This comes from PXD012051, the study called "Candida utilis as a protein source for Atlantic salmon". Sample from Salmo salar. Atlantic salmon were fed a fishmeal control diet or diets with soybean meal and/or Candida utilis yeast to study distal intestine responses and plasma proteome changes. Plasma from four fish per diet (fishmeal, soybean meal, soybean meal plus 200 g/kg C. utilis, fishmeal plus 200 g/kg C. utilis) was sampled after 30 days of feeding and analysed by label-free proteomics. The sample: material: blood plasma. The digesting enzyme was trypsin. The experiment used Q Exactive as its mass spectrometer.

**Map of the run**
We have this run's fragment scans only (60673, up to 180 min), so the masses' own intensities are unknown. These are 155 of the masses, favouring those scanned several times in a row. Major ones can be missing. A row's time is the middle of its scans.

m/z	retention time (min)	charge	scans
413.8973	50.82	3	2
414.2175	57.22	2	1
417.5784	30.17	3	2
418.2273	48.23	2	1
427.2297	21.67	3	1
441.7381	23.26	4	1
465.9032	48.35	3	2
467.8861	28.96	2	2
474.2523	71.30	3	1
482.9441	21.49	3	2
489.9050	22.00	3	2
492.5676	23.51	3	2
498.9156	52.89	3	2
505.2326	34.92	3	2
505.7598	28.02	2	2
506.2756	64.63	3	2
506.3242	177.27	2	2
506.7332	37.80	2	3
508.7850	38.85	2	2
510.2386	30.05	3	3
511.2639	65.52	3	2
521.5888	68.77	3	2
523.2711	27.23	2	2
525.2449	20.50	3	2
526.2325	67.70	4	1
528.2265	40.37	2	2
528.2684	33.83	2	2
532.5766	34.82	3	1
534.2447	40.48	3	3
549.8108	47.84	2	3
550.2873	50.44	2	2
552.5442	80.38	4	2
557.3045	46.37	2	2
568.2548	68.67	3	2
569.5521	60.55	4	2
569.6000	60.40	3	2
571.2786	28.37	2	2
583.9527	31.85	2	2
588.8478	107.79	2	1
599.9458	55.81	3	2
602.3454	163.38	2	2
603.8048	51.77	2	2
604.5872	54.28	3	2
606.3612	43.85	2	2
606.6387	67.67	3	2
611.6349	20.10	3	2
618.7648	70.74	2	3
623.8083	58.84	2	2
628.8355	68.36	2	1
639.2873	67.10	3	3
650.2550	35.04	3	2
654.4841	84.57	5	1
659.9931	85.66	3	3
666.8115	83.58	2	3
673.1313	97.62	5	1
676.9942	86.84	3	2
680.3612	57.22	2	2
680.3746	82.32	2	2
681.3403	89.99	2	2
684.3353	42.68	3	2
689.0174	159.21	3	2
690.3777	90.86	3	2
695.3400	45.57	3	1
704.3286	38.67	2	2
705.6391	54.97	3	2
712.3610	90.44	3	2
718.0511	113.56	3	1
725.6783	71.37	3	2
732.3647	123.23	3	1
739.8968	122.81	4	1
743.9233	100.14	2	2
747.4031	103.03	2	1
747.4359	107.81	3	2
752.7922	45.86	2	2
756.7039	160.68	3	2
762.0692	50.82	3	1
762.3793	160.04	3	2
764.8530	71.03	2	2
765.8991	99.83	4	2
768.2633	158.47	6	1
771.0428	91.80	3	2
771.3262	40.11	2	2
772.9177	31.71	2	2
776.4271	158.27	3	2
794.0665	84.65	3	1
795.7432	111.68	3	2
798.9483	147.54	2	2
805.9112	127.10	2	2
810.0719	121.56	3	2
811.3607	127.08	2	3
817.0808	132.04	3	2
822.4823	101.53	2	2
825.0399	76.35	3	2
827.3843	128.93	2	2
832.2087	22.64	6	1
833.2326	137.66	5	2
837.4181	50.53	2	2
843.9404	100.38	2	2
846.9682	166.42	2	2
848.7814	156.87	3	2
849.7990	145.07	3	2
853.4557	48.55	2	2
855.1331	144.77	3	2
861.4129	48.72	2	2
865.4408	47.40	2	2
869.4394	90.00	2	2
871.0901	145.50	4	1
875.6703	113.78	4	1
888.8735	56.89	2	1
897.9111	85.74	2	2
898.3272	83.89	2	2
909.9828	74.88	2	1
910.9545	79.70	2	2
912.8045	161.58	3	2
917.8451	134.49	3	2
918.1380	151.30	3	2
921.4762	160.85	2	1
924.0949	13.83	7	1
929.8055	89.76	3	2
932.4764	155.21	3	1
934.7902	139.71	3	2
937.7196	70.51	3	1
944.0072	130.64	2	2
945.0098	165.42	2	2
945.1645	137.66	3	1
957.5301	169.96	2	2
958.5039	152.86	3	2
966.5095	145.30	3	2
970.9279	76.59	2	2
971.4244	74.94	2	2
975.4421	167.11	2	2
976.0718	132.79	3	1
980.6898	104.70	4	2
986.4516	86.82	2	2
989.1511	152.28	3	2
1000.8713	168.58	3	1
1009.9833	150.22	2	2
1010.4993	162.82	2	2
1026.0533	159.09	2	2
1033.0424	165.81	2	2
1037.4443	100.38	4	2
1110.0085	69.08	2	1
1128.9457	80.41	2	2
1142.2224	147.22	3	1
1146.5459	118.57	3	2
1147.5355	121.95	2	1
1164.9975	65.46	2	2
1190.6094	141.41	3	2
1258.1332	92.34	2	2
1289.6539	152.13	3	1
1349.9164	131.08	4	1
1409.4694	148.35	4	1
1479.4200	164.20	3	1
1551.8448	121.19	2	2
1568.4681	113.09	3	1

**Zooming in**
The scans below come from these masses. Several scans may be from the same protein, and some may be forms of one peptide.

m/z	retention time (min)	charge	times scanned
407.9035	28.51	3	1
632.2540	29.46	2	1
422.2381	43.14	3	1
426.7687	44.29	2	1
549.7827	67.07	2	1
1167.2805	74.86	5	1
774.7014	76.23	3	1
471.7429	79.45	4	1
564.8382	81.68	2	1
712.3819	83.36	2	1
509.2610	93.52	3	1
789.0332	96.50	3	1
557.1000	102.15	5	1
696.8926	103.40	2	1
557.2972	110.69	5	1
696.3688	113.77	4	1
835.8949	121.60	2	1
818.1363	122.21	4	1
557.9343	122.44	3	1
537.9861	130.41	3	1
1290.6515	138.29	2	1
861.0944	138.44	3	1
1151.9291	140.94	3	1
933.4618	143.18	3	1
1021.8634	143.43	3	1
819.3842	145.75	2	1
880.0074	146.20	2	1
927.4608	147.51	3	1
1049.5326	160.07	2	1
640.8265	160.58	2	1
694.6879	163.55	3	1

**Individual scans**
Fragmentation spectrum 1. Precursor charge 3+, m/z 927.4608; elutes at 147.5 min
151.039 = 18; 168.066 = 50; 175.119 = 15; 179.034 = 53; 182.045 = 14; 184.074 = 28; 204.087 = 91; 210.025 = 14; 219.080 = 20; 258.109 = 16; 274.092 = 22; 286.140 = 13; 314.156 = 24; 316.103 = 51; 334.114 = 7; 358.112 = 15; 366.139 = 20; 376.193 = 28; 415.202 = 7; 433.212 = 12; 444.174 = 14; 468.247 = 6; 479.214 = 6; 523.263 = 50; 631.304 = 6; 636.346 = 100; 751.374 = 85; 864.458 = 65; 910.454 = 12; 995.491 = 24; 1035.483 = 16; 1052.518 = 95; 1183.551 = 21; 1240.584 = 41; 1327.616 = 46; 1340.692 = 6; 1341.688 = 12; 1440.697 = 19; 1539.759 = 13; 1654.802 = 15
Fragment assignments: y5 (636.346) | y9 (1052.518) | y6 (751.374) | y7 (864.458) | y4 (523.263) | y12 (1327.616) | y11 (1240.584) | y3 (376.193) | b3-18 (314.156) | y8 (995.491) | y10 (1183.551) | b2 (219.080) | y13 (1440.697) | y9-17 (1035.483) | y1 (175.119) | y15 (1654.802) | y14 (1539.759) | b4 (433.212) | b4-18 (415.202) | b12 (1340.692)
Top candidate: MSITTTYSLKDVLSGMGMLDIFSNR, 0.99
Protein: Thyroxine-binding globulin (LOC106580072, A0A1S3NL72)

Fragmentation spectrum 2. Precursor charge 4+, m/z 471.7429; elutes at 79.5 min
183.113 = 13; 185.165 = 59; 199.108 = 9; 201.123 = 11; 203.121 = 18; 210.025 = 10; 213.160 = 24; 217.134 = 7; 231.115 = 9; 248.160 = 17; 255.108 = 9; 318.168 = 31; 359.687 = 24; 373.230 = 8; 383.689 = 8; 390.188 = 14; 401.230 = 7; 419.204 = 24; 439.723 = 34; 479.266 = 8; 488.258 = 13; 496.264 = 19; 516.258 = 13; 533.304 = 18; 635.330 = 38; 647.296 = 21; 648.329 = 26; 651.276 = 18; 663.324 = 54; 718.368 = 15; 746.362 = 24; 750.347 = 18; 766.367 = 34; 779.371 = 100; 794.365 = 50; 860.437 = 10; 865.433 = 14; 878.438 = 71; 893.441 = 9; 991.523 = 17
Fragment assignments: y6 (779.371) | y7 (878.438) | internal-VI-28 (185.165) | b5 (663.324) | b6 (794.365) | a5 (635.330) | a6 (766.367) | y7^2+ (439.723) | y5 (648.329) | b3 (419.204) | internal-VI (213.160) | y8^2+ (496.264) | internal-MV-28 (203.121) | y4 (533.304) | y8 (991.523) | y2 (248.160) | y6^2+ (390.188) | a4 (488.258) | b4 (516.258) | internal-MV (231.115) | internal-RPF (401.230)
Top candidate: FDRPFMVIVMDRETK, 0.99
Protein: Thyroxine-binding globulin (LOC106580072, A0A1S3NL72)

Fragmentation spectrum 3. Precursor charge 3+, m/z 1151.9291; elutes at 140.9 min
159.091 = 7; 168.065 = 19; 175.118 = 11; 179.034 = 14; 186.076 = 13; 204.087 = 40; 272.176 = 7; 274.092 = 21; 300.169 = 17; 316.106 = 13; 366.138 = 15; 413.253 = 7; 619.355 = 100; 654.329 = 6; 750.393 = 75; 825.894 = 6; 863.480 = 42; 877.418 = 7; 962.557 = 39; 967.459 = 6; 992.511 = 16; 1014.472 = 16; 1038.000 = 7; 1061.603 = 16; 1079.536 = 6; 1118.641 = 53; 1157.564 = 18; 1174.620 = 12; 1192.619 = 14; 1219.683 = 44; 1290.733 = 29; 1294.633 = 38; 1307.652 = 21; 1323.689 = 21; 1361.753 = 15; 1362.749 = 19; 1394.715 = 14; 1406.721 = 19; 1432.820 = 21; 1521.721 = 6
Fragment assignments: y5 (619.355) | y6 (750.393) | y10 (1118.641) | y11 (1219.683) | y7 (863.480) | y8 (962.557) | y12 (1290.733) | b13 (1307.652) | y14 (1432.820) | y13 isotope (1362.749) | b14 (1406.721) | b10 (992.511) | y9 (1061.603) | y13 (1361.753) | b12 (1192.619) | b12-18 (1174.620) | y1 (175.118) | b22-18^2+ (1038.000) | b16^2+ (825.894) | b20-17^2+ (967.459) | b11 (1079.536) | b13^2+ (654.329)
Top candidate: VAVSEVAHQASLDVDEAGATAAAATGVVLMPLSFR, 0.99
Protein: Thyroxine-binding globulin (LOC106580072, A0A1S3NL72)

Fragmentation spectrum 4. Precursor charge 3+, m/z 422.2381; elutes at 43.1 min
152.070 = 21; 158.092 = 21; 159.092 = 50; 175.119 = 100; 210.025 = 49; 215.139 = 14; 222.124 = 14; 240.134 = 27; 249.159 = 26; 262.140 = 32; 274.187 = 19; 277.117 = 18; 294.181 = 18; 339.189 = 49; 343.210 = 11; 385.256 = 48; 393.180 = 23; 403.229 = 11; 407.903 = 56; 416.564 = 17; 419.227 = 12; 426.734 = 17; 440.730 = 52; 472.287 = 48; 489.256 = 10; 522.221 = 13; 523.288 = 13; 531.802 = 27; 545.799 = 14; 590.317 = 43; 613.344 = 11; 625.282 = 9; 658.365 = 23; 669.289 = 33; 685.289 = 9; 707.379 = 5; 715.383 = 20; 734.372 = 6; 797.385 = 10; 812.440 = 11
Fragment assignments: y1 (175.119) | b7^2+ (440.730) | immonium W (159.092) | b2-17 (339.189) | y4 (472.287) | y3 (385.256) | b5-17 (590.317) | y5 (658.365) | y1-17 (158.092) | y6 (715.383) | parent-17^3+ (416.564) | b9^2+ (545.799) | y7 (812.440) | b8^2+ (489.256)
Top candidate: [+43.0058]-RRPPGWSPLR, 0.85
Protein: Kininogen (LOC106584303, A0A1S3PBB7)

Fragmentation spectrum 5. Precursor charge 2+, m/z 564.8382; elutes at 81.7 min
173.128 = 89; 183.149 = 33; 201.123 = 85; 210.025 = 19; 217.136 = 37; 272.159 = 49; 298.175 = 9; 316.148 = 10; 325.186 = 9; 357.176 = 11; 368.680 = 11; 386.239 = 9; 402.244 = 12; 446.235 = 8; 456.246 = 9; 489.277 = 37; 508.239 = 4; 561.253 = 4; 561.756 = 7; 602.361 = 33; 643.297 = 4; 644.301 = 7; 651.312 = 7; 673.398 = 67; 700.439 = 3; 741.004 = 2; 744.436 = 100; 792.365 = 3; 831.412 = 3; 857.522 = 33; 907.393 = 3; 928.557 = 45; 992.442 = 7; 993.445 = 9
Fragment assignments: y8 (744.436) | a2 (173.128) | b2 (201.123) | y7 (673.398) | b3 (272.159) | y10 (928.557) | y5 (489.277) | y9 (857.522) | y6 (602.361) | y4 (402.244)
Top candidate: SLALAALSVGAR, 0.99
Protein: Thyroxine-binding globulin (LOC106580072, A0A1S3NL72)

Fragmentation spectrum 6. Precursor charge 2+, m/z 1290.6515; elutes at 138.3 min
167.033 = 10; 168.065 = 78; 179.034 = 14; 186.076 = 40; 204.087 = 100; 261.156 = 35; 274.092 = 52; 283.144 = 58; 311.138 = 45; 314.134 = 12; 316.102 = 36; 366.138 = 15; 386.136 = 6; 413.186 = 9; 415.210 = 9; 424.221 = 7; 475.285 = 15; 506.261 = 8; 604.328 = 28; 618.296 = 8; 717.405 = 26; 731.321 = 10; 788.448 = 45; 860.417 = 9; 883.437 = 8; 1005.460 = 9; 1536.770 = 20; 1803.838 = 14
Fragment assignments: a2 (283.144) | y7 (788.448) | b2 (311.138) | y2 (261.156) | y5 (604.328) | y6 (717.405) | y14 (1536.770) | y4 (475.285) | b3 (424.221)
Top candidate: FYLSEGFTVDFTNTAVAIETINK, 0.90
Protein: Thyroxine-binding globulin (LOC106580072, A0A1S3NL72)

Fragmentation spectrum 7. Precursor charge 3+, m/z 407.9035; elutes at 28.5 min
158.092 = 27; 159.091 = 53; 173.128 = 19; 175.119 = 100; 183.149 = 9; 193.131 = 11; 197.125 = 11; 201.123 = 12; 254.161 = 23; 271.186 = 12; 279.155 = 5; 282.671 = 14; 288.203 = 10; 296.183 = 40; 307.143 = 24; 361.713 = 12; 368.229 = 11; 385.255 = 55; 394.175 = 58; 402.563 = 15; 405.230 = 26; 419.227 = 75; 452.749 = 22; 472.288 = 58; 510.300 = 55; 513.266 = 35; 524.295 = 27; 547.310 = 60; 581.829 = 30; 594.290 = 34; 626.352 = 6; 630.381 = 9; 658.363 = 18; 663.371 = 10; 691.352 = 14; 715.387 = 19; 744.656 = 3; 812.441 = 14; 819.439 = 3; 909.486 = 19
Against scan 4, this peptide measures about 43.00 Da lighter. Recurring here: scan 4's y1, y3, y4, y5, y6 and y7. Moved by the same mass, divided by the ion's charge: that scan's b7^2+ to 419.227, b9^2+ to 524.295.
Fragment assignments: y1 (175.119) | b7^2+ (419.227) | b5-17 (547.310) | y4 (472.288) | y3 (385.255) | immonium W (159.091) | b2-17 (296.183) | y1-17 (158.092) | b9^2+ (524.295) | b4^2+ (254.161) | y6 (715.387) | y8 (909.486) | y5 (658.363) | b5^2+ (282.671) | y7 (812.441) | y3-17 (368.229) | y3^2+ (193.131) | y2 (288.203) | b7-18 (819.439)
Top candidate: RRPPGWSPLR, 0.99
Protein: Kininogen (LOC106584303, A0A1S3PBB7)

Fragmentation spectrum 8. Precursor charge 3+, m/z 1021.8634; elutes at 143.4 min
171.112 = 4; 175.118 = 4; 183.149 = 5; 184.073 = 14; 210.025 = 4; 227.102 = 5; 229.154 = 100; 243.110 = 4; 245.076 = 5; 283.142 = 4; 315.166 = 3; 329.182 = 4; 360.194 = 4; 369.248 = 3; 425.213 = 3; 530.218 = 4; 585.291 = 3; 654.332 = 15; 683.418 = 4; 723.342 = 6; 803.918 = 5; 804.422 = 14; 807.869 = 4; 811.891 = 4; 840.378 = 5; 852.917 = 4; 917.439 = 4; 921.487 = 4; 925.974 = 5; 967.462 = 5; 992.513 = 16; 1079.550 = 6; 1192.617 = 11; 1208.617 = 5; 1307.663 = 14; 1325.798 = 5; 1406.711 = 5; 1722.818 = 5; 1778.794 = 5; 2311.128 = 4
Compared with scan 3, this peptide measures about 390.20 Da lighter. Shared peaks include scan 3's b10, b11, b12, b13, b13^2+ and b14. Shifted by that mass: that scan's y5 to 229.154 (y2 here), y6 to 360.194 (y3 here).
Fragment assignments: y2 (229.154) | b10 (992.513) | b13^2+ (654.332) | b13 (1307.663) | b12 (1192.617) | b11 (1079.550) | b20-17^2+ (967.462) | b14 (1406.711) | internal-DE (245.076) | b9 (921.487) | b2 (171.112) | y3 (360.194) | b17-17^2+ (852.917) | internal-ATGV (329.182) | internal-ATAA (315.166) | internal-GVVL (369.248)
Top candidate: VAVSEVAHQASLDVDEAGATAAAATGVVLMPL, 0.90
Protein: Thyroxine-binding globulin (LOC106580072, A0A1S3NL72)

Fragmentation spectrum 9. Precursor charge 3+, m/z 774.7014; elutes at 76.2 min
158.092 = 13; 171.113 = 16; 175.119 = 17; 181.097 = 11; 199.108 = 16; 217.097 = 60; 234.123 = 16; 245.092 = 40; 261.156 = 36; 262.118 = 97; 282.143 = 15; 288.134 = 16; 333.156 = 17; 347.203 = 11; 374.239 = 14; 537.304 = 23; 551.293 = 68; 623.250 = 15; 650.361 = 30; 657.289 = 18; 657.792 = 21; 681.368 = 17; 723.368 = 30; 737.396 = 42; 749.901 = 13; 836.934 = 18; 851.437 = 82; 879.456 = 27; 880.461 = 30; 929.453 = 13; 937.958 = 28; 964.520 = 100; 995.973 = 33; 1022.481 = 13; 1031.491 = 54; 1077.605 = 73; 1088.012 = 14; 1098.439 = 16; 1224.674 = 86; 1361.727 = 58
Fragment assignments: y9 (964.520) | b2 (262.118) | y11 (1224.674) | y8 (851.437) | y10 (1077.605) | y5 (551.293) | y12 (1361.727) | y7 (737.396) | b2-17 (245.092) | y6 (650.361) | y17^2+ (937.958) | y15^2+ (836.934) | y12^2+ (681.368) | b3 (333.156) | y1 (175.119) | a2 (234.123) | b11^2+ (623.250) | y20^2+ (1088.012) | y19-17^2+ (1022.481) | y17-17^2+ (929.453) | y13^2+ (749.901) | y1-17 (158.092) | y3 (347.203)
Top candidate: FNADSDSSHHFILNSVGFATR, 0.99
Protein: Kininogen (LOC106584303, A0A1S3PBB7)

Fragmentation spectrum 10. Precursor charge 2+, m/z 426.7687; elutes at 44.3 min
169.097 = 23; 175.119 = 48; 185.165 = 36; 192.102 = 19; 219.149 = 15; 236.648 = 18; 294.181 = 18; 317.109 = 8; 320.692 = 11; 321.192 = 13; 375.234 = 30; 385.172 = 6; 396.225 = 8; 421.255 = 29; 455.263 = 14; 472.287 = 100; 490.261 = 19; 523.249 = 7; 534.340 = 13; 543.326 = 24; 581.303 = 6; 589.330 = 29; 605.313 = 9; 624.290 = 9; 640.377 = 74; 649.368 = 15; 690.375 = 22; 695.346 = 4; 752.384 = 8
Fragment assignments: y4 (472.287) | y6 (640.377) | y1 (175.119) | a2 (185.165) | y3 (375.234) | y5 (543.326) | internal-PA (169.097) | y4^2+ (236.648) | y4-17 (455.263) | y6^2+ (320.692)
Top candidate: LVPAPSIR, 0.99
Protein: Uncharacterized protein si:ch211-183d21.1 (si:ch211-183d21.1, A0A1S3NFZ3)
Another precursor seems to contribute: SNDIFVR, 2+, precursor 425.73. Ions: b3 (317.109) | y3 (421.255) | y4 (534.340) | y5 (649.368)

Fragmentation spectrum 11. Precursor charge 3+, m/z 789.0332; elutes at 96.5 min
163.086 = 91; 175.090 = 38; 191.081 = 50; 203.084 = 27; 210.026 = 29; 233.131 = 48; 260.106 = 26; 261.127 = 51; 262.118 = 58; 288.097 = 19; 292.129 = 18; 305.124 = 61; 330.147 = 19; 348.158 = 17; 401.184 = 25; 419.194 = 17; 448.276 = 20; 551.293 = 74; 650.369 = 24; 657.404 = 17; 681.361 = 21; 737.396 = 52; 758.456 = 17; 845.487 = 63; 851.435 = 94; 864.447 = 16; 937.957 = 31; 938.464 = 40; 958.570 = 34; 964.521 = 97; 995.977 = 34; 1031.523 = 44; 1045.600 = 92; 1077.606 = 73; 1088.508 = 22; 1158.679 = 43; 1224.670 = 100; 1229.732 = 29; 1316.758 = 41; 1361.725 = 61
Compared with scan 9, the neutral mass is about 43.00 Da heavier. Recurring here: scan 9's y7, y8, y9, y10, y11, y12, y12^2+ and y17^2+.
Fragment assignments: y11 (1224.670) | y9 (964.521) | y8 (851.435) | a1 (163.086) | y5 (551.293) | y10 (1077.606) | b2 (305.124) | y12 (1361.725) | y7 (737.396) | b1 (191.081) | y17^2+ isotope (938.464) | y17^2+ (937.957) | y6 (650.369) | y12^2+ (681.361) | b2-17 (288.097)
Top candidate: [+43.0058]-FNADSDSSHHFILNSVGFATR, 0.85
Protein: Kininogen (LOC106584303, A0A1S3PBB7)

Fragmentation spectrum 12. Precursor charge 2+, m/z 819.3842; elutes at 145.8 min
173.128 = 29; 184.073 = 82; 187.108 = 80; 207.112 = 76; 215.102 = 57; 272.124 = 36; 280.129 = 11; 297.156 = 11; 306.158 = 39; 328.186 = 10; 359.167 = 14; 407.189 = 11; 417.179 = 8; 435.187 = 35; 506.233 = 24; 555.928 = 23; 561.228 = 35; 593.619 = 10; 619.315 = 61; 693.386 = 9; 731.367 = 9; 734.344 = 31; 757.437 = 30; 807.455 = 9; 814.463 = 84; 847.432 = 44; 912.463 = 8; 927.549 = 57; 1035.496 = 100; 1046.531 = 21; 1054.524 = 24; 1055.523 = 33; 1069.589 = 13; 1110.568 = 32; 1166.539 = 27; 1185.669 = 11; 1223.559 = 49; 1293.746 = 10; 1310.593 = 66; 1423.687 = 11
Fragment assignments: y9 (1035.496) | a2 (187.108) | y12 (1310.593) | y5 (619.315) | b2 (215.102) | y11 (1223.559) | y7 (847.432) | y6 (734.344) | y10 (1166.539) | y4 (506.233) | y3 (359.167) | y13 (1423.687) | b3 (328.186) | internal-GMLD (417.179)
Top candidate: DVLSGMGMLDIFSN[-17.0265]R, 0.70
Protein: Thyroxine-binding globulin (LOC106580072, A0A1S3NL72), if the peptide is right

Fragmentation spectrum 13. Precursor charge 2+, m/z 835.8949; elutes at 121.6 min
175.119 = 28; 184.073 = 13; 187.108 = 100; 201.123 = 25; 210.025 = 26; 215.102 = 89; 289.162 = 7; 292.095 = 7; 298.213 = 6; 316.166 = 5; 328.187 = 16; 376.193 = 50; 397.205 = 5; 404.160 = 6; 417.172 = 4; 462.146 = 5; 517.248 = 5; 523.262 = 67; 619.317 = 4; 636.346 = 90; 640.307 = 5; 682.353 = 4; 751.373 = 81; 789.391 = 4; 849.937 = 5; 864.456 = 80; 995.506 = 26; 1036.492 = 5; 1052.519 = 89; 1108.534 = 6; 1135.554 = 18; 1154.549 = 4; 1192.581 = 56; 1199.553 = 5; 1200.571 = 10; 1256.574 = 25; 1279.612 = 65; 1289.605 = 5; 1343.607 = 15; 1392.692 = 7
Compared with scan 1, this peptide measures about 1109.59 Da lighter. Recurring here: scan 1's y1, y3, y4, y5, y6, y7, y8 and y9.
Fragment assignments: a2 (187.108) | y5 (636.346) | y9 (1052.519) | b2 (215.102) | y6 (751.373) | y7 (864.456) | y4 (523.262) | y12-64 (1279.612) | y11-64 (1192.581) | y3 (376.193) | y1 (175.119) | y8 (995.506) | y11 (1256.574) | internal-LS (201.123) | y10-64 (1135.554) | b3 (328.187) | y12 (1343.607) | y2 (289.162) | y13-64 (1392.692) | internal-SGM[+15.9949] (292.095) | y10 (1199.553) | b4-18 (397.205) | y5-17 (619.317)
Top candidate: DVLSGM[+15.9949]GMLDIFSNR, 0.99
Protein: Thyroxine-binding globulin (LOC106580072, A0A1S3NL72)

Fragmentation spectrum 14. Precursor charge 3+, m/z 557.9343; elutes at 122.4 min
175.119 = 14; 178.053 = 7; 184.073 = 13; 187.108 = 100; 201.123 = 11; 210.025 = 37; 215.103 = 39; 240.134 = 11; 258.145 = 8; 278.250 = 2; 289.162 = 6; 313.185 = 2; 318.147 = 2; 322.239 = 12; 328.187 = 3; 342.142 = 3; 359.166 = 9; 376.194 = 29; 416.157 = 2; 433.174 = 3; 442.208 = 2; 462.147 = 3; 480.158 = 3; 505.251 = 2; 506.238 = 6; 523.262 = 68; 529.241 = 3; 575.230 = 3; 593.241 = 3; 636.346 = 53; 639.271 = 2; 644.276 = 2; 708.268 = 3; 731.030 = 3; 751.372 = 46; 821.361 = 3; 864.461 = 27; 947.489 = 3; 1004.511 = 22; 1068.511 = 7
Fragment assignments: a2 (187.108) | y4 (523.262) | y5 (636.346) | y6 (751.372) | b2 (215.103) | y3 (376.194) | y7 (864.461) | y9-64 (1004.511) | y1 (175.119) | internal-LS (201.123) | internal-LSG-18 (240.134) | y3-17 (359.166) | internal-LSG (258.145) | y9 (1068.511) | y4-17 (506.238) | y2 (289.162) | b3 (328.187) | internal-GM[+15.9949]LD (433.174) | y8-64 (947.489) | internal-GM[+15.9949]L (318.147) | y4-18 (505.251)
Top candidate: DVLSGMGM[+15.9949]LDIFSNR isolated at M+1, 0.95
Protein: Thyroxine-binding globulin (LOC106580072, A0A1S3NL72)

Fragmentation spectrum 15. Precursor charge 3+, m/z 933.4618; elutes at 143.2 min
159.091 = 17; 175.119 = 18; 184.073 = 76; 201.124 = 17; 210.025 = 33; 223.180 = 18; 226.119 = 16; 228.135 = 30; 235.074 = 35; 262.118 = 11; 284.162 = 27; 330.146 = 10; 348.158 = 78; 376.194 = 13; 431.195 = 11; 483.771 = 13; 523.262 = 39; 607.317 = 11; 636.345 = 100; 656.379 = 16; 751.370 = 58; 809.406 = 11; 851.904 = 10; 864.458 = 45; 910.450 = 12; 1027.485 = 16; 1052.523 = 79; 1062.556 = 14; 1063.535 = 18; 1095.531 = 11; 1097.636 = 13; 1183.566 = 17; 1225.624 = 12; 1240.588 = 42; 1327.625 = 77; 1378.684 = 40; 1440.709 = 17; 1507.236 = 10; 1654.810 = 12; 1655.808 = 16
Fragment assignments: y5 (636.345) | y9 (1052.523) | b3 (348.158) | y12 (1327.625) | y6 (751.370) | y7 (864.458) | y11 (1240.588) | y4 (523.262) | b2 (235.074) | b3-64 (284.162) | y1 (175.119) | y13 (1440.709) | y10 (1183.566) | internal-SI (201.124) | y15 isotope (1655.808) | y3 (376.194) | y15 (1654.810) | b4-18 (431.195) | b3-18 (330.146)
Top candidate: M[+15.9949]SITTTYSLKDVLSGMGMLDIFSNR isolated at M+2, 0.99
Protein: Thyroxine-binding globulin (LOC106580072, A0A1S3NL72)

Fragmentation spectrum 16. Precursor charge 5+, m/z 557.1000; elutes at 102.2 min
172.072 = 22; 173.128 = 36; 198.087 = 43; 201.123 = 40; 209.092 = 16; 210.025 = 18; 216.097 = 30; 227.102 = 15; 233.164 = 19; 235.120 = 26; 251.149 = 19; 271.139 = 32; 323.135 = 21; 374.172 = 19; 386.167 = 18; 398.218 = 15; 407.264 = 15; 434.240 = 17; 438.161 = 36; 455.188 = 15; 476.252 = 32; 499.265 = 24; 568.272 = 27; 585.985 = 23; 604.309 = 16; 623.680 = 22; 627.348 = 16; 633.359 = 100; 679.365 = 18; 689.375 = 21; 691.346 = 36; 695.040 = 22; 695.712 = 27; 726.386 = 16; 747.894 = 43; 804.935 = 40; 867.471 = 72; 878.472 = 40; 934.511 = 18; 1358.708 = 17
Fragment assignments: y5 (633.359) | y7 (867.471) | y12^2+ (747.894) | internal-GSA-18 (198.087) | b3 (271.139) | internal-GSA (216.097) | b6-18 (568.272) | b2 (172.072) | y18^3+ (695.040) | internal-PEF (374.172) | y11^2+ (679.365) | b4 (386.167) | y15^2+ (934.511) | y7^2+ (434.240) | internal-FLH (398.218) | y3 (407.264)
Top candidate: NGVDLSIGSALFLHNTFKPHPEFLK, 0.90
Protein: Thyroxine-binding globulin (LOC106580072, A0A1S3NL72)

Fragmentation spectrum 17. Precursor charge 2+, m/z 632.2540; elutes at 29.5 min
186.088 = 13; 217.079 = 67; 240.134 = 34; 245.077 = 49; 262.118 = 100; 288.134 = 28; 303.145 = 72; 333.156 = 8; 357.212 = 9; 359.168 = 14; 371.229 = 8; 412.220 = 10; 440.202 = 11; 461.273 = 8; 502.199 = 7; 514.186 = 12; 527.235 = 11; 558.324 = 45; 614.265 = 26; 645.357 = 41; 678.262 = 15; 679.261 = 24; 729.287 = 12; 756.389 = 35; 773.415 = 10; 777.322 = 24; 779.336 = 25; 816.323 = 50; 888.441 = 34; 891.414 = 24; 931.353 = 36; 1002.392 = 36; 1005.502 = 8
Relative to scan 9, this peptide measures about 1058.59 Da lighter. The peaks in common include scan 9's b2 and b3. Moved by the same mass: scan 9's y12 to 303.145 (y2 here).
Fragment assignments: b2 (262.118) | y2 (303.145) | y7 (816.323) | y8 (931.353) | y9 (1002.392) | y5 (614.265) | y6 (729.287) | y3 (440.202) | y4 (527.235) | b3 (333.156)
Top candidate: FNADSDSSHHF, 0.99
Protein: Kininogen (LOC106584303, A0A1S3PBB7)

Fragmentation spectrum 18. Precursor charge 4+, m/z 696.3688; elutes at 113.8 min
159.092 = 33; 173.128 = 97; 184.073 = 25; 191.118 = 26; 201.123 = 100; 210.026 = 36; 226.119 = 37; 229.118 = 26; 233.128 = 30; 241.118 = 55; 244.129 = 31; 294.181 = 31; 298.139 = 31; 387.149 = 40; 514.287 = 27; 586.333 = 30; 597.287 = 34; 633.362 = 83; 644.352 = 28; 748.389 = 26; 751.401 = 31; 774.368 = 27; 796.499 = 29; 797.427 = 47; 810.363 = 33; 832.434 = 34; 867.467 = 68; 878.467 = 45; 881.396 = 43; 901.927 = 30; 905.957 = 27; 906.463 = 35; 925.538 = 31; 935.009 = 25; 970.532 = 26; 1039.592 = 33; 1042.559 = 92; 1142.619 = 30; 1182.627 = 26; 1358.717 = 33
Against scan 16, this peptide measures about 0.98 Da heavier. Shared peaks include that scan's y5 and y7. Moved by the same mass, divided by the ion's charge: that scan's y12^2+ to 748.389, y15^2+ to 935.009.
Fragment assignments: y18^2+ (1042.559) | y5 (633.362) | y7 (867.467) | y14^2+ (878.467) | y11 (1358.717) | y12^2+ (748.389) | y16^2+ (970.532) | y15^2+ (935.009)
Top candidate: NGVDLSIGSALFLHN[+0.9840]TFKPHPEFLK, 0.85
Protein: Thyroxine-binding globulin (LOC106580072, A0A1S3NL72)

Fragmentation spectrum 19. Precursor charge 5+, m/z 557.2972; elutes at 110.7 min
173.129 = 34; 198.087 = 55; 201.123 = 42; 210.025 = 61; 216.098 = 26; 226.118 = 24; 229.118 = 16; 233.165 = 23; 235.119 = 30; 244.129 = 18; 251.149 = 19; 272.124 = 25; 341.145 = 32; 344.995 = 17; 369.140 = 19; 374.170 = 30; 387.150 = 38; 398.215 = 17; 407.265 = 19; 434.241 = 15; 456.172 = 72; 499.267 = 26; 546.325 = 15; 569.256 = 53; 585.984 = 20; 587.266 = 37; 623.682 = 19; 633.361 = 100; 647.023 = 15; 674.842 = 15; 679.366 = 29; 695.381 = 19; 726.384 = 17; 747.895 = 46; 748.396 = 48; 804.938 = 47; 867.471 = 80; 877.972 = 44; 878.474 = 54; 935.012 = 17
Relative to scan 16, the neutral mass is about 0.99 Da heavier. Recurring here: that scan's y3, y5, y7, y7^2+, y11^2+ and y12^2+. Moved by the same mass: scan 16's b3 to 272.124, b4 to 387.150.
Fragment assignments: y5 (633.361) | y7 (867.471) | internal-NT-18 (198.087) | y14^2+ isotope (878.474) | b6-18 (569.256) | y12^2+ isotope (748.396) | y12^2+ (747.895) | y14^2+ (877.972) | internal-LS (201.123) | b4 (387.150) | b6 (587.266) | internal-LS-28 (173.129) | internal-PH (235.119) | internal-PEF (374.170) | y11^2+ (679.366) | internal-NT (216.098) | b3 (272.124) | internal-LH (251.149) | y3 (407.265) | b4-18 (369.140) | a3 (244.129) | internal-FLH (398.215) | internal-DL (229.118) | y7^2+ (434.241) | y16^3+ (647.023)
Top candidate: N[+0.9840]GVDLSIGSALFLHNTFKPHPEFLK, 0.85
Protein: Thyroxine-binding globulin (LOC106580072, A0A1S3NL72)

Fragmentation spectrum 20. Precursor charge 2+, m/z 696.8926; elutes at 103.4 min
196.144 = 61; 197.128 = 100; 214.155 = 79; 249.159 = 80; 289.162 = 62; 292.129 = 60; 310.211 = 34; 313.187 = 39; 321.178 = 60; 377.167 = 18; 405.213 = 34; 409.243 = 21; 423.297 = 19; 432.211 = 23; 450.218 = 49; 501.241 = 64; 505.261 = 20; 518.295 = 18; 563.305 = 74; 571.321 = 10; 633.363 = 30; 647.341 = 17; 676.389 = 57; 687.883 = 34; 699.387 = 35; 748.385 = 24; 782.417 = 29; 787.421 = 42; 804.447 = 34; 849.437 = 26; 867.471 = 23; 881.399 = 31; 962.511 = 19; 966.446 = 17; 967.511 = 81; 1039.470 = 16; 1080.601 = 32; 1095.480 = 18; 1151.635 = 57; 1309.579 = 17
Fragment assignments: y8 (967.511) | a2 (214.155) | y5 (563.305) | internal-YQ (292.129) | y3 (321.178) | y10 (1151.635) | y6 (676.389) | y4 (450.218) | y7-17 (787.421) | b3 (313.187) | b6-18 (699.387) | parent-18^2+ (687.883) | y7 (804.447) | internal-LYQ (405.213) | y9 (1080.601) | y4-18 (432.211) | b4-17 (409.243) | internal-LYQI (518.295) | b5-18 (571.321)
Top candidate: QLALYQILESSK, 0.99
Protein: Kininogen (LOC106584303, A0A1S3PBB7)

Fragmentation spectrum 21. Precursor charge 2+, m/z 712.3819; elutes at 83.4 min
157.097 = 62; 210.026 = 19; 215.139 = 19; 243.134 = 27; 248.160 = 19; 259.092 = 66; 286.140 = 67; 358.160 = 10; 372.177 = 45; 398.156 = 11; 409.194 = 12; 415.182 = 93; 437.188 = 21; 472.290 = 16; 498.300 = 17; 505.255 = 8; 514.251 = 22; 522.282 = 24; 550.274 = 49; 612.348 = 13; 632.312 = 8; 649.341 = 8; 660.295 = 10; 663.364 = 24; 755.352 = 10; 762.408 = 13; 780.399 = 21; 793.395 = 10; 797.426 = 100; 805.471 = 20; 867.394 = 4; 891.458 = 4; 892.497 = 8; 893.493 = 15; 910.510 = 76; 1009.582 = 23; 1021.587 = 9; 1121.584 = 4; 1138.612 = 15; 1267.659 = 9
Fragment assignments: y7 (797.426) | b3 (415.182) | y8 (910.510) | b2 (286.140) | internal-EE (259.092) | b1 (157.097) | y9 (1009.582) | b4 (514.251) | internal-GQNH (437.188) | y7-17 (780.399) | internal-IT (215.139) | y2 (248.160) | y4 (498.300) | y10 (1138.612) | y5 (612.348) | internal-EEV (358.160) | y11 (1267.659) | y8-18 (892.497) | y10-17 (1121.584)
Top candidate: [+43.0058]-LEEVIGQNHITK, 0.90
Protein: Thyroxine-binding globulin (LOC106580072, A0A1S3NL72)

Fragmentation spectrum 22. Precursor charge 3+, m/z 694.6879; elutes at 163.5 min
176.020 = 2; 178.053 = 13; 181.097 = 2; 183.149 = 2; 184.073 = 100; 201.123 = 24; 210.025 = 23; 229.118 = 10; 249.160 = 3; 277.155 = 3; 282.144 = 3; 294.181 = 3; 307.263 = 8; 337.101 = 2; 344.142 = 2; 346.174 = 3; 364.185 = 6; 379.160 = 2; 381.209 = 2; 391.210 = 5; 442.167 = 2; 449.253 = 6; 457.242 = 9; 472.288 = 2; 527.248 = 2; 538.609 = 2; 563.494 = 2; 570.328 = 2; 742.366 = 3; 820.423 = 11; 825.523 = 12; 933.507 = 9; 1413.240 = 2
Fragment assignments: a2 (201.123) | y6 (820.423) | b2 (229.118) | y3 (457.242) | y7 (933.507) | internal-LSY (364.185) | y2 (294.181) | y2-17 (277.155) | b7 (742.366) | internal-LSY-18 (346.174) | b3 (344.142) | y4 (570.328) | internal-SYIY (527.248)
Top candidate: DLDPTTVMYLLSYIYFK, 0.99
Protein: Thyroxine-binding globulin (LOC106580072, A0A1S3NL72)

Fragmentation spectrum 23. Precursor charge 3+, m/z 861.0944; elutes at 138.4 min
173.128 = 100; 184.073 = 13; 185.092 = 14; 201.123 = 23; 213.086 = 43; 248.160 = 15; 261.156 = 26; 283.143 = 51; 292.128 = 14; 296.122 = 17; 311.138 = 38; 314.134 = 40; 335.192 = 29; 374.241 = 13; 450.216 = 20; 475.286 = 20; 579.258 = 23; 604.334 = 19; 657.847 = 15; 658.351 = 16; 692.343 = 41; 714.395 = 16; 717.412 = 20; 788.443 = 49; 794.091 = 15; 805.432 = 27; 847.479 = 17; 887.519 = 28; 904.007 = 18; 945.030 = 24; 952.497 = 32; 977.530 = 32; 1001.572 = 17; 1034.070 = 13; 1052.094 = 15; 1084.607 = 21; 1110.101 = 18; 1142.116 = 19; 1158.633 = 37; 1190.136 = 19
Compared with scan 6, this peptide measures about 0.97 Da heavier. The peaks in common include that scan's b2, y2, y4, y5, y6 and y7.
Fragment assignments: a2 (283.143) | y7 (788.443) | b2 (311.138) | y8 (887.519) | y2 (261.156) | y4 (475.286) | y6 (717.412) | y5 (604.334) | y3 (374.241)
Top candidate: FYLSEGFTVDFTN[+0.9840]TAVAIETINK, 0.80 / FYLSEGFTVDFTNTAVAIETINK isolated at M+1, 0.05
Protein: Thyroxine-binding globulin (LOC106580072, A0A1S3NL72)

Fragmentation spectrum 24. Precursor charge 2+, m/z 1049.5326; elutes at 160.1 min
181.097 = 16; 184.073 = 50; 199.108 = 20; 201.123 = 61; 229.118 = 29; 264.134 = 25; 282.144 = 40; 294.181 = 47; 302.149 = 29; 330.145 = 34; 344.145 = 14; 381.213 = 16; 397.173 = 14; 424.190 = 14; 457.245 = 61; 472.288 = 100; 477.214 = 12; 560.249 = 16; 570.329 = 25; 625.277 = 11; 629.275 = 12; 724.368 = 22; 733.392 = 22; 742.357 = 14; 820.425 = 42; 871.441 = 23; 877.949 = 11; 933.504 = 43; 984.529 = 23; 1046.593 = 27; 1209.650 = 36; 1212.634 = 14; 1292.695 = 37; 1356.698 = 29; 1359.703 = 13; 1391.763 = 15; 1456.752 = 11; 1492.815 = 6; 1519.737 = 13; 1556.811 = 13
Compared with scan 22, the neutral mass is about 16.01 Da heavier. The peaks in common include that scan's b2, b3, b7, y2, y3, y4, y6 and y7.
Fragment assignments: a2 (201.123) | y3 (457.245) | y2 (294.181) | y7 (933.504) | y6 (820.425) | y10-64 (1292.695) | y9 (1209.650) | y10 (1356.698) | b2 (229.118) | y8 (1046.593) | y4 (570.329) | y5 (733.392) | internal-PT (199.108) | internal-PT-18 (181.097) | y11-64 (1391.763) | b3 (344.145) | internal-M[+15.9949]YL (424.190) | b7 (742.357) | y12 (1556.811) | b6-18 (625.277) | y14^2+ (877.949) | y12-64 (1492.815)
Top candidate: DLDPTTVM[+15.9949]YLLSYIYFK, 0.90
Protein: Thyroxine-binding globulin (LOC106580072, A0A1S3NL72)

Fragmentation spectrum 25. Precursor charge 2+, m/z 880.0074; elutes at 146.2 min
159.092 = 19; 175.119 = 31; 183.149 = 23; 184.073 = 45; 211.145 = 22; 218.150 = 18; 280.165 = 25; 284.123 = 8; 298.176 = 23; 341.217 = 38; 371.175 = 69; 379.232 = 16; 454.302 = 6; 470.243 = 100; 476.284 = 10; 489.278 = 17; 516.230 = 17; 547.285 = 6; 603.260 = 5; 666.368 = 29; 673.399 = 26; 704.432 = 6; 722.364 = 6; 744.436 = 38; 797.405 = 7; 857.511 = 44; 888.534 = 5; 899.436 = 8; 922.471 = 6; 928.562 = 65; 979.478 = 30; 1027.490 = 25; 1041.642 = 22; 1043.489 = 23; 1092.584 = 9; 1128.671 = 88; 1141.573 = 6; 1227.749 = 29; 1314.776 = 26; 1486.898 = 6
Relative to scan 5, this peptide measures about 630.34 Da heavier. Shared peaks include that scan's y5, y7, y8, y9 and y10.
Fragment assignments: y12 (1128.671) | y10 (928.562) | y9 (857.511) | y8 (744.436) | y1 (175.119) | y13 (1227.749) | y7 (673.399) | y14 (1314.776) | internal-SPL-18 (280.165) | internal-SPL (298.176) | y11 (1041.642) | y5 (489.278)
Top candidate: FSPLSVSLALAALSVGAR, 0.99
Protein: Thyroxine-binding globulin (LOC106580072, A0A1S3NL72)

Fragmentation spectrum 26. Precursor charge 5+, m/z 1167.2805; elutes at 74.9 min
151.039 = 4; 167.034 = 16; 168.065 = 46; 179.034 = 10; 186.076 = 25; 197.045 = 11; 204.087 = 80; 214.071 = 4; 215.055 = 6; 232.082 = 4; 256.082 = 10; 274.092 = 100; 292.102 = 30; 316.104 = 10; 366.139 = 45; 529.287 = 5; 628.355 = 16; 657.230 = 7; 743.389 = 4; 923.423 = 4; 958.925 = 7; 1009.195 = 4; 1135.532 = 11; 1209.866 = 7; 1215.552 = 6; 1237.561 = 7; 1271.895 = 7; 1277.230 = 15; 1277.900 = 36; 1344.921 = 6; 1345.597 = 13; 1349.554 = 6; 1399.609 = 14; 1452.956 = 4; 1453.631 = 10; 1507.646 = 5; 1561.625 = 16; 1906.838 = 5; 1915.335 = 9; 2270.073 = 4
Fragment assignments: ox NeuAc-H2O (274.092) | ox HexNAc (204.087) | ox HexNAc-2H2O (168.065) | ox HexHexNAc (366.139) | ox NeuAc (292.102) | ox HexNAc-H2O (186.076) | y5 (628.355) | b13 (1561.625) | Y1^3+ (1277.230) | Y1^2+ (1915.335) | ox HexHexNAcNeuAc (657.230) | Y2^3+ (1344.921) | b11 (1349.554) | y4 (529.287) | Y4^3+ (1452.956) | b8 (923.423) | y6 (743.389)
Top candidate: ADHKELNDEC[+57.0215]HPDPDVELAHC[+57.0215]N[+2204.7724]STVDVAPWR isolated at M+1, 0.90
Protein: Kininogen (LOC106584303, A0A1S3PBB7)

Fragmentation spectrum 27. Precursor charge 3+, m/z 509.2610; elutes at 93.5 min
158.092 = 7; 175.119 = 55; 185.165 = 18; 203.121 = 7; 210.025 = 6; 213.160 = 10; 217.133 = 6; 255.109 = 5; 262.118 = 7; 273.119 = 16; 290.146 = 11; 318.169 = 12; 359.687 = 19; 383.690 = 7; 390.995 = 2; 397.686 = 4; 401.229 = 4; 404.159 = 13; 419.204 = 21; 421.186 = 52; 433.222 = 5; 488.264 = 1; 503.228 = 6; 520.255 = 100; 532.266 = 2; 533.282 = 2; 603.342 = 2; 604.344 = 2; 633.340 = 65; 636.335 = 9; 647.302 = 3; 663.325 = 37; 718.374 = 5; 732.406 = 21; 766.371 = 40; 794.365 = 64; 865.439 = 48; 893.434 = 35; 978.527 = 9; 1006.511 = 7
Compared with scan 2, this peptide measures about 358.18 Da lighter. Recurring here: scan 2's b3, b5 and b6. Moved by the same mass: that scan's y4 to 175.119 (y1 here), y5 to 290.146 (y2 here), y6 to 421.186 (y3 here), y7 to 520.255 (y4 here), y8 to 633.340 (y5 here).
Fragment assignments: y4 (520.255) | y5 (633.340) | b6 (794.365) | y1 (175.119) | y3 (421.186) | a7 (865.439) | a6 (766.371) | b5 (663.325) | b7 (893.434) | y6 (732.406) | b3 (419.204) | internal-VI-28 (185.165) | y2-17 (273.119) | y3-17 (404.159) | y2 (290.146) | internal-VI (213.160) | a8 (978.527) | y1-17 (158.092) | b8 (1006.511) | y4-17 (503.228) | internal-RPF (401.229) | b6^2+ (397.686)
Top candidate: FDRPFMVIVMDR, 0.99
Protein: Thyroxine-binding globulin (LOC106580072, A0A1S3NL72)

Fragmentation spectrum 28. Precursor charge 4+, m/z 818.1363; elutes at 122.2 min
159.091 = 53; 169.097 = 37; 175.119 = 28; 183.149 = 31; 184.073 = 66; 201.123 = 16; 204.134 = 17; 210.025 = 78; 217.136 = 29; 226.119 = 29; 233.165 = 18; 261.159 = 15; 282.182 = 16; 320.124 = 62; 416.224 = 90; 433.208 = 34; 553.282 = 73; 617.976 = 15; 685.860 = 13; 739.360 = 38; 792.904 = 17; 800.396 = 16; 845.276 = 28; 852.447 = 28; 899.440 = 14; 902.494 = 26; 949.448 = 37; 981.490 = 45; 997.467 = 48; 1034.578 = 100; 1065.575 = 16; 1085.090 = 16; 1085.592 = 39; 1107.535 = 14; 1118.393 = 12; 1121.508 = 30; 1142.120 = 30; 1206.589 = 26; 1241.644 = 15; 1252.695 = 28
Fragment assignments: y4 (416.224) | y5 (553.282) | b3 (320.124) | immonium W (159.091) | y18^2+ (997.467) | y8 (981.490) | y6 (739.360) | b4 (433.208) | internal-GPA (226.119) | y7 (852.447) | y1 (175.119) | y10 (1241.644)
Top candidate: GDFLISEVNADNPGPAEDGEFIELWHPSGR isolated at M+1, 0.85
Protein: Uncharacterized protein si:ch211-183d21.1 (si:ch211-183d21.1, A0A1S3NFZ3)

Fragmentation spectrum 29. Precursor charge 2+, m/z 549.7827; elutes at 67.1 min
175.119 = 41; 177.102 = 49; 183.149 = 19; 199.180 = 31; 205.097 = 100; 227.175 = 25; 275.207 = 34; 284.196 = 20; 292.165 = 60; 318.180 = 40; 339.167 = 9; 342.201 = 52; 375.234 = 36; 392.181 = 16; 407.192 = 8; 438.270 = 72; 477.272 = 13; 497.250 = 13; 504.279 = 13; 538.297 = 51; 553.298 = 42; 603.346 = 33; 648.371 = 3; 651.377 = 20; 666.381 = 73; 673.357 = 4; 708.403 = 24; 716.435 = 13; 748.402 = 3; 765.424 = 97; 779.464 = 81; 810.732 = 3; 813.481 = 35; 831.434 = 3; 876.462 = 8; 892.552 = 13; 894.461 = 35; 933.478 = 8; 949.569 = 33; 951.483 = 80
Fragment assignments: b2 (205.097) | y7 (765.424) | y9 (951.483) | y4 (538.297) | a2 (177.102) | y1 (175.119) | y3 (375.234) | y8 (894.461) | y6 (708.403) | y5 (651.377) | internal-LYLS (477.272) | y8-18 (876.462) | y9-18 (933.478) | y7-17 (748.402)
Top candidate: FGEGGLYLSR, 0.99
Protein: Uncharacterized protein si:ch211-183d21.1 (si:ch211-183d21.1, A0A1S3NFZ3)

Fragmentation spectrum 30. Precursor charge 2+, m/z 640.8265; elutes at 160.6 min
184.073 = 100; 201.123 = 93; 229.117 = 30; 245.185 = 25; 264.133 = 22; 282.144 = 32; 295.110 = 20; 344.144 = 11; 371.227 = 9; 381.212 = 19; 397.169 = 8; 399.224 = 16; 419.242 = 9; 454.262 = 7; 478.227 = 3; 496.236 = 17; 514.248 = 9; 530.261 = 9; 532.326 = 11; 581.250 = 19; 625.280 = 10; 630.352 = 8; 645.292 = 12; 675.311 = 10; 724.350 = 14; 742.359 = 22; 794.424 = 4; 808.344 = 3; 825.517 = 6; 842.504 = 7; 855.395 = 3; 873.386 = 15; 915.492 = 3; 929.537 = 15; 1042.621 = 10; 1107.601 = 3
Against scan 22, the neutral mass is about 801.40 Da lighter. Shared peaks include scan 22's b2, b3 and b7.
Fragment assignments: a2 (201.123) | b2 (229.117) | y2 (245.185) | b7 (742.359) | internal-PTTV (399.224) | b7-18 (724.350) | b3 (344.144) | b6-18 (625.280) | internal-PTTVM (530.261) | b8-18 (855.395)
Top candidate: DLDPTTVMYLL, 0.99
Protein: Thyroxine-binding globulin (LOC106580072, A0A1S3NL72)

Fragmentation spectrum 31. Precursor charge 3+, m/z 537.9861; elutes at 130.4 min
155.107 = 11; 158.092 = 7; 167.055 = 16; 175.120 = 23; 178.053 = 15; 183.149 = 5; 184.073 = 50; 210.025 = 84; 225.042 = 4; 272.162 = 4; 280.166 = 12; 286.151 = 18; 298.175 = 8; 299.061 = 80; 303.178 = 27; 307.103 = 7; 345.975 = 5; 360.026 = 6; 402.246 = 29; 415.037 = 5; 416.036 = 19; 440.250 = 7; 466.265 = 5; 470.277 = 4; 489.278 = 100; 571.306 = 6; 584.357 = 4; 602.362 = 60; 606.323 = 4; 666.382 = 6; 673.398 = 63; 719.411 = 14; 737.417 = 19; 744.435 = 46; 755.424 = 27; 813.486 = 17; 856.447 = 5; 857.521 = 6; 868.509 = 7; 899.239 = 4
Relative to scan 25, this peptide measures about 147.06 Da lighter. Shared peaks include that scan's y1, y5, y7, y8 and y9.
Fragment assignments: y5 (489.278) | y7 (673.398) | y6 (602.362) | y8 (744.435) | y4 (402.246) | b8 (755.424) | y3 (303.178) | y1 (175.120) | b8-18 (737.417) | y3-17 (286.151) | b3-18 (280.166) | b3 (298.175) | b9 (868.509) | y1-17 (158.092) | y9 (857.521) | b6 (571.306) | b7-18 (666.382) | b5-18 (466.265) | internal-SLA (272.162) | y6-18 (584.357)
Top candidate: SPLSVSLALAALSVGAR, 0.99
Protein: Thyroxine-binding globulin (LOC106580072, A0A1S3NL72)

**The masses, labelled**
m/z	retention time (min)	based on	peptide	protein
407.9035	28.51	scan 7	RRPPGWSPLR	LOC106584303
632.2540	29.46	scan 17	FNADSDSSHHF	LOC106584303
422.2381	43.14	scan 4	[+43.0058]-RRPPGWSPLR	LOC106584303
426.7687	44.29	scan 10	LVPAPSIR	si:ch211-183d21.1
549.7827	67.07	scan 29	FGEGGLYLSR	si:ch211-183d21.1
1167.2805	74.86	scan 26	ADHKELNDEC[+57.0215]HPDPDVELAHC[+57.0215]N[+2204.7724]STVDVAPWR isolated at M+1	LOC106584303
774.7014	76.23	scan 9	FNADSDSSHHFILNSVGFATR	LOC106584303
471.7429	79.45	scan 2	FDRPFMVIVMDRETK	Thyroxine-binding globulin (A0A1S3NL72)
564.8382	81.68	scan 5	SLALAALSVGAR	Thyroxine-binding globulin (A0A1S3NL72)
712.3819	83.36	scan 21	[+43.0058]-LEEVIGQNHITK	Thyroxine-binding globulin (A0A1S3NL72)
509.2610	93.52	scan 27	FDRPFMVIVMDR	Thyroxine-binding globulin (A0A1S3NL72)
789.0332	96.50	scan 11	[+43.0058]-FNADSDSSHHFILNSVGFATR	LOC106584303
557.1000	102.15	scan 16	NGVDLSIGSALFLHNTFKPHPEFLK	Thyroxine-binding globulin (A0A1S3NL72)
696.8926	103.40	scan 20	QLALYQILESSK	LOC106584303
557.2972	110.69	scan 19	N[+0.9840]GVDLSIGSALFLHNTFKPHPEFLK	Thyroxine-binding globulin (A0A1S3NL72)
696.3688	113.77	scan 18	NGVDLSIGSALFLHN[+0.9840]TFKPHPEFLK	Thyroxine-binding globulin (A0A1S3NL72)
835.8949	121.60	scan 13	DVLSGM[+15.9949]GMLDIFSNR	Thyroxine-binding globulin (A0A1S3NL72)
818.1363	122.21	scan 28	GDFLISEVNADNPGPAEDGEFIELWHPSGR isolated at M+1	si:ch211-183d21.1
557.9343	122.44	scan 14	DVLSGMGM[+15.9949]LDIFSNR isolated at M+1	Thyroxine-binding globulin (A0A1S3NL72)
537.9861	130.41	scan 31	SPLSVSLALAALSVGAR	Thyroxine-binding globulin (A0A1S3NL72)
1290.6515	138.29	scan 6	FYLSEGFTVDFTNTAVAIETINK	Thyroxine-binding globulin (A0A1S3NL72)
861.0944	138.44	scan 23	FYLSEGFTVDFTN[+0.9840]TAVAIETINK (uncertain)	Thyroxine-binding globulin (A0A1S3NL72)
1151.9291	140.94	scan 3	VAVSEVAHQASLDVDEAGATAAAATGVVLMPLSFR	Thyroxine-binding globulin (A0A1S3NL72)
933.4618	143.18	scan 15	M[+15.9949]SITTTYSLKDVLSGMGMLDIFSNR isolated at M+2	Thyroxine-binding globulin (A0A1S3NL72)
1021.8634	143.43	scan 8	VAVSEVAHQASLDVDEAGATAAAATGVVLMPL	Thyroxine-binding globulin (A0A1S3NL72)
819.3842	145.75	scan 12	DVLSGMGMLDIFSN[-17.0265]R (uncertain)	Thyroxine-binding globulin (A0A1S3NL72), if the peptide is right
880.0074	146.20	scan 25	FSPLSVSLALAALSVGAR	Thyroxine-binding globulin (A0A1S3NL72)
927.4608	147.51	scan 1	MSITTTYSLKDVLSGMGMLDIFSNR	Thyroxine-binding globulin (A0A1S3NL72)
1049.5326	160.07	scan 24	DLDPTTVM[+15.9949]YLLSYIYFK	Thyroxine-binding globulin (A0A1S3NL72)
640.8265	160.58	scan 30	DLDPTTVMYLL	Thyroxine-binding globulin (A0A1S3NL72)
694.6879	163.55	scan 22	DLDPTTVMYLLSYIYFK	Thyroxine-binding globulin (A0A1S3NL72)

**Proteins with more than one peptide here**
- Scans 1, 2, 3, 5, 6, 8, 13, 14, 15, 16, 18, 19, 21, 22, 23, 24, 25, 27, 30 and 31: 14 peptides of Thyroxine-binding globulin (LOC106580072, A0A1S3NL72). These scans cover residues 96-113, 151-175, 180-202, 218-234, 305-316, 333-357, 369-403 and 410-424 of its 438 residues. Scan 12 may belong here too.
- Scans 4, 7, 9, 11, 17, 20 and 26: 5 peptides of Kininogen (LOC106584303, A0A1S3PBB7). These scans cover residues 60-71, 172-192, 214-244 and 267-276 of its 375 residues.
- Scans 10, 28 and 29: 3 peptides of Uncharacterized protein si:ch211-183d21.1 (si:ch211-183d21.1, A0A1S3NFZ3). These scans cover residues 342-351, 405-434 and 477-484 of its 928 residues.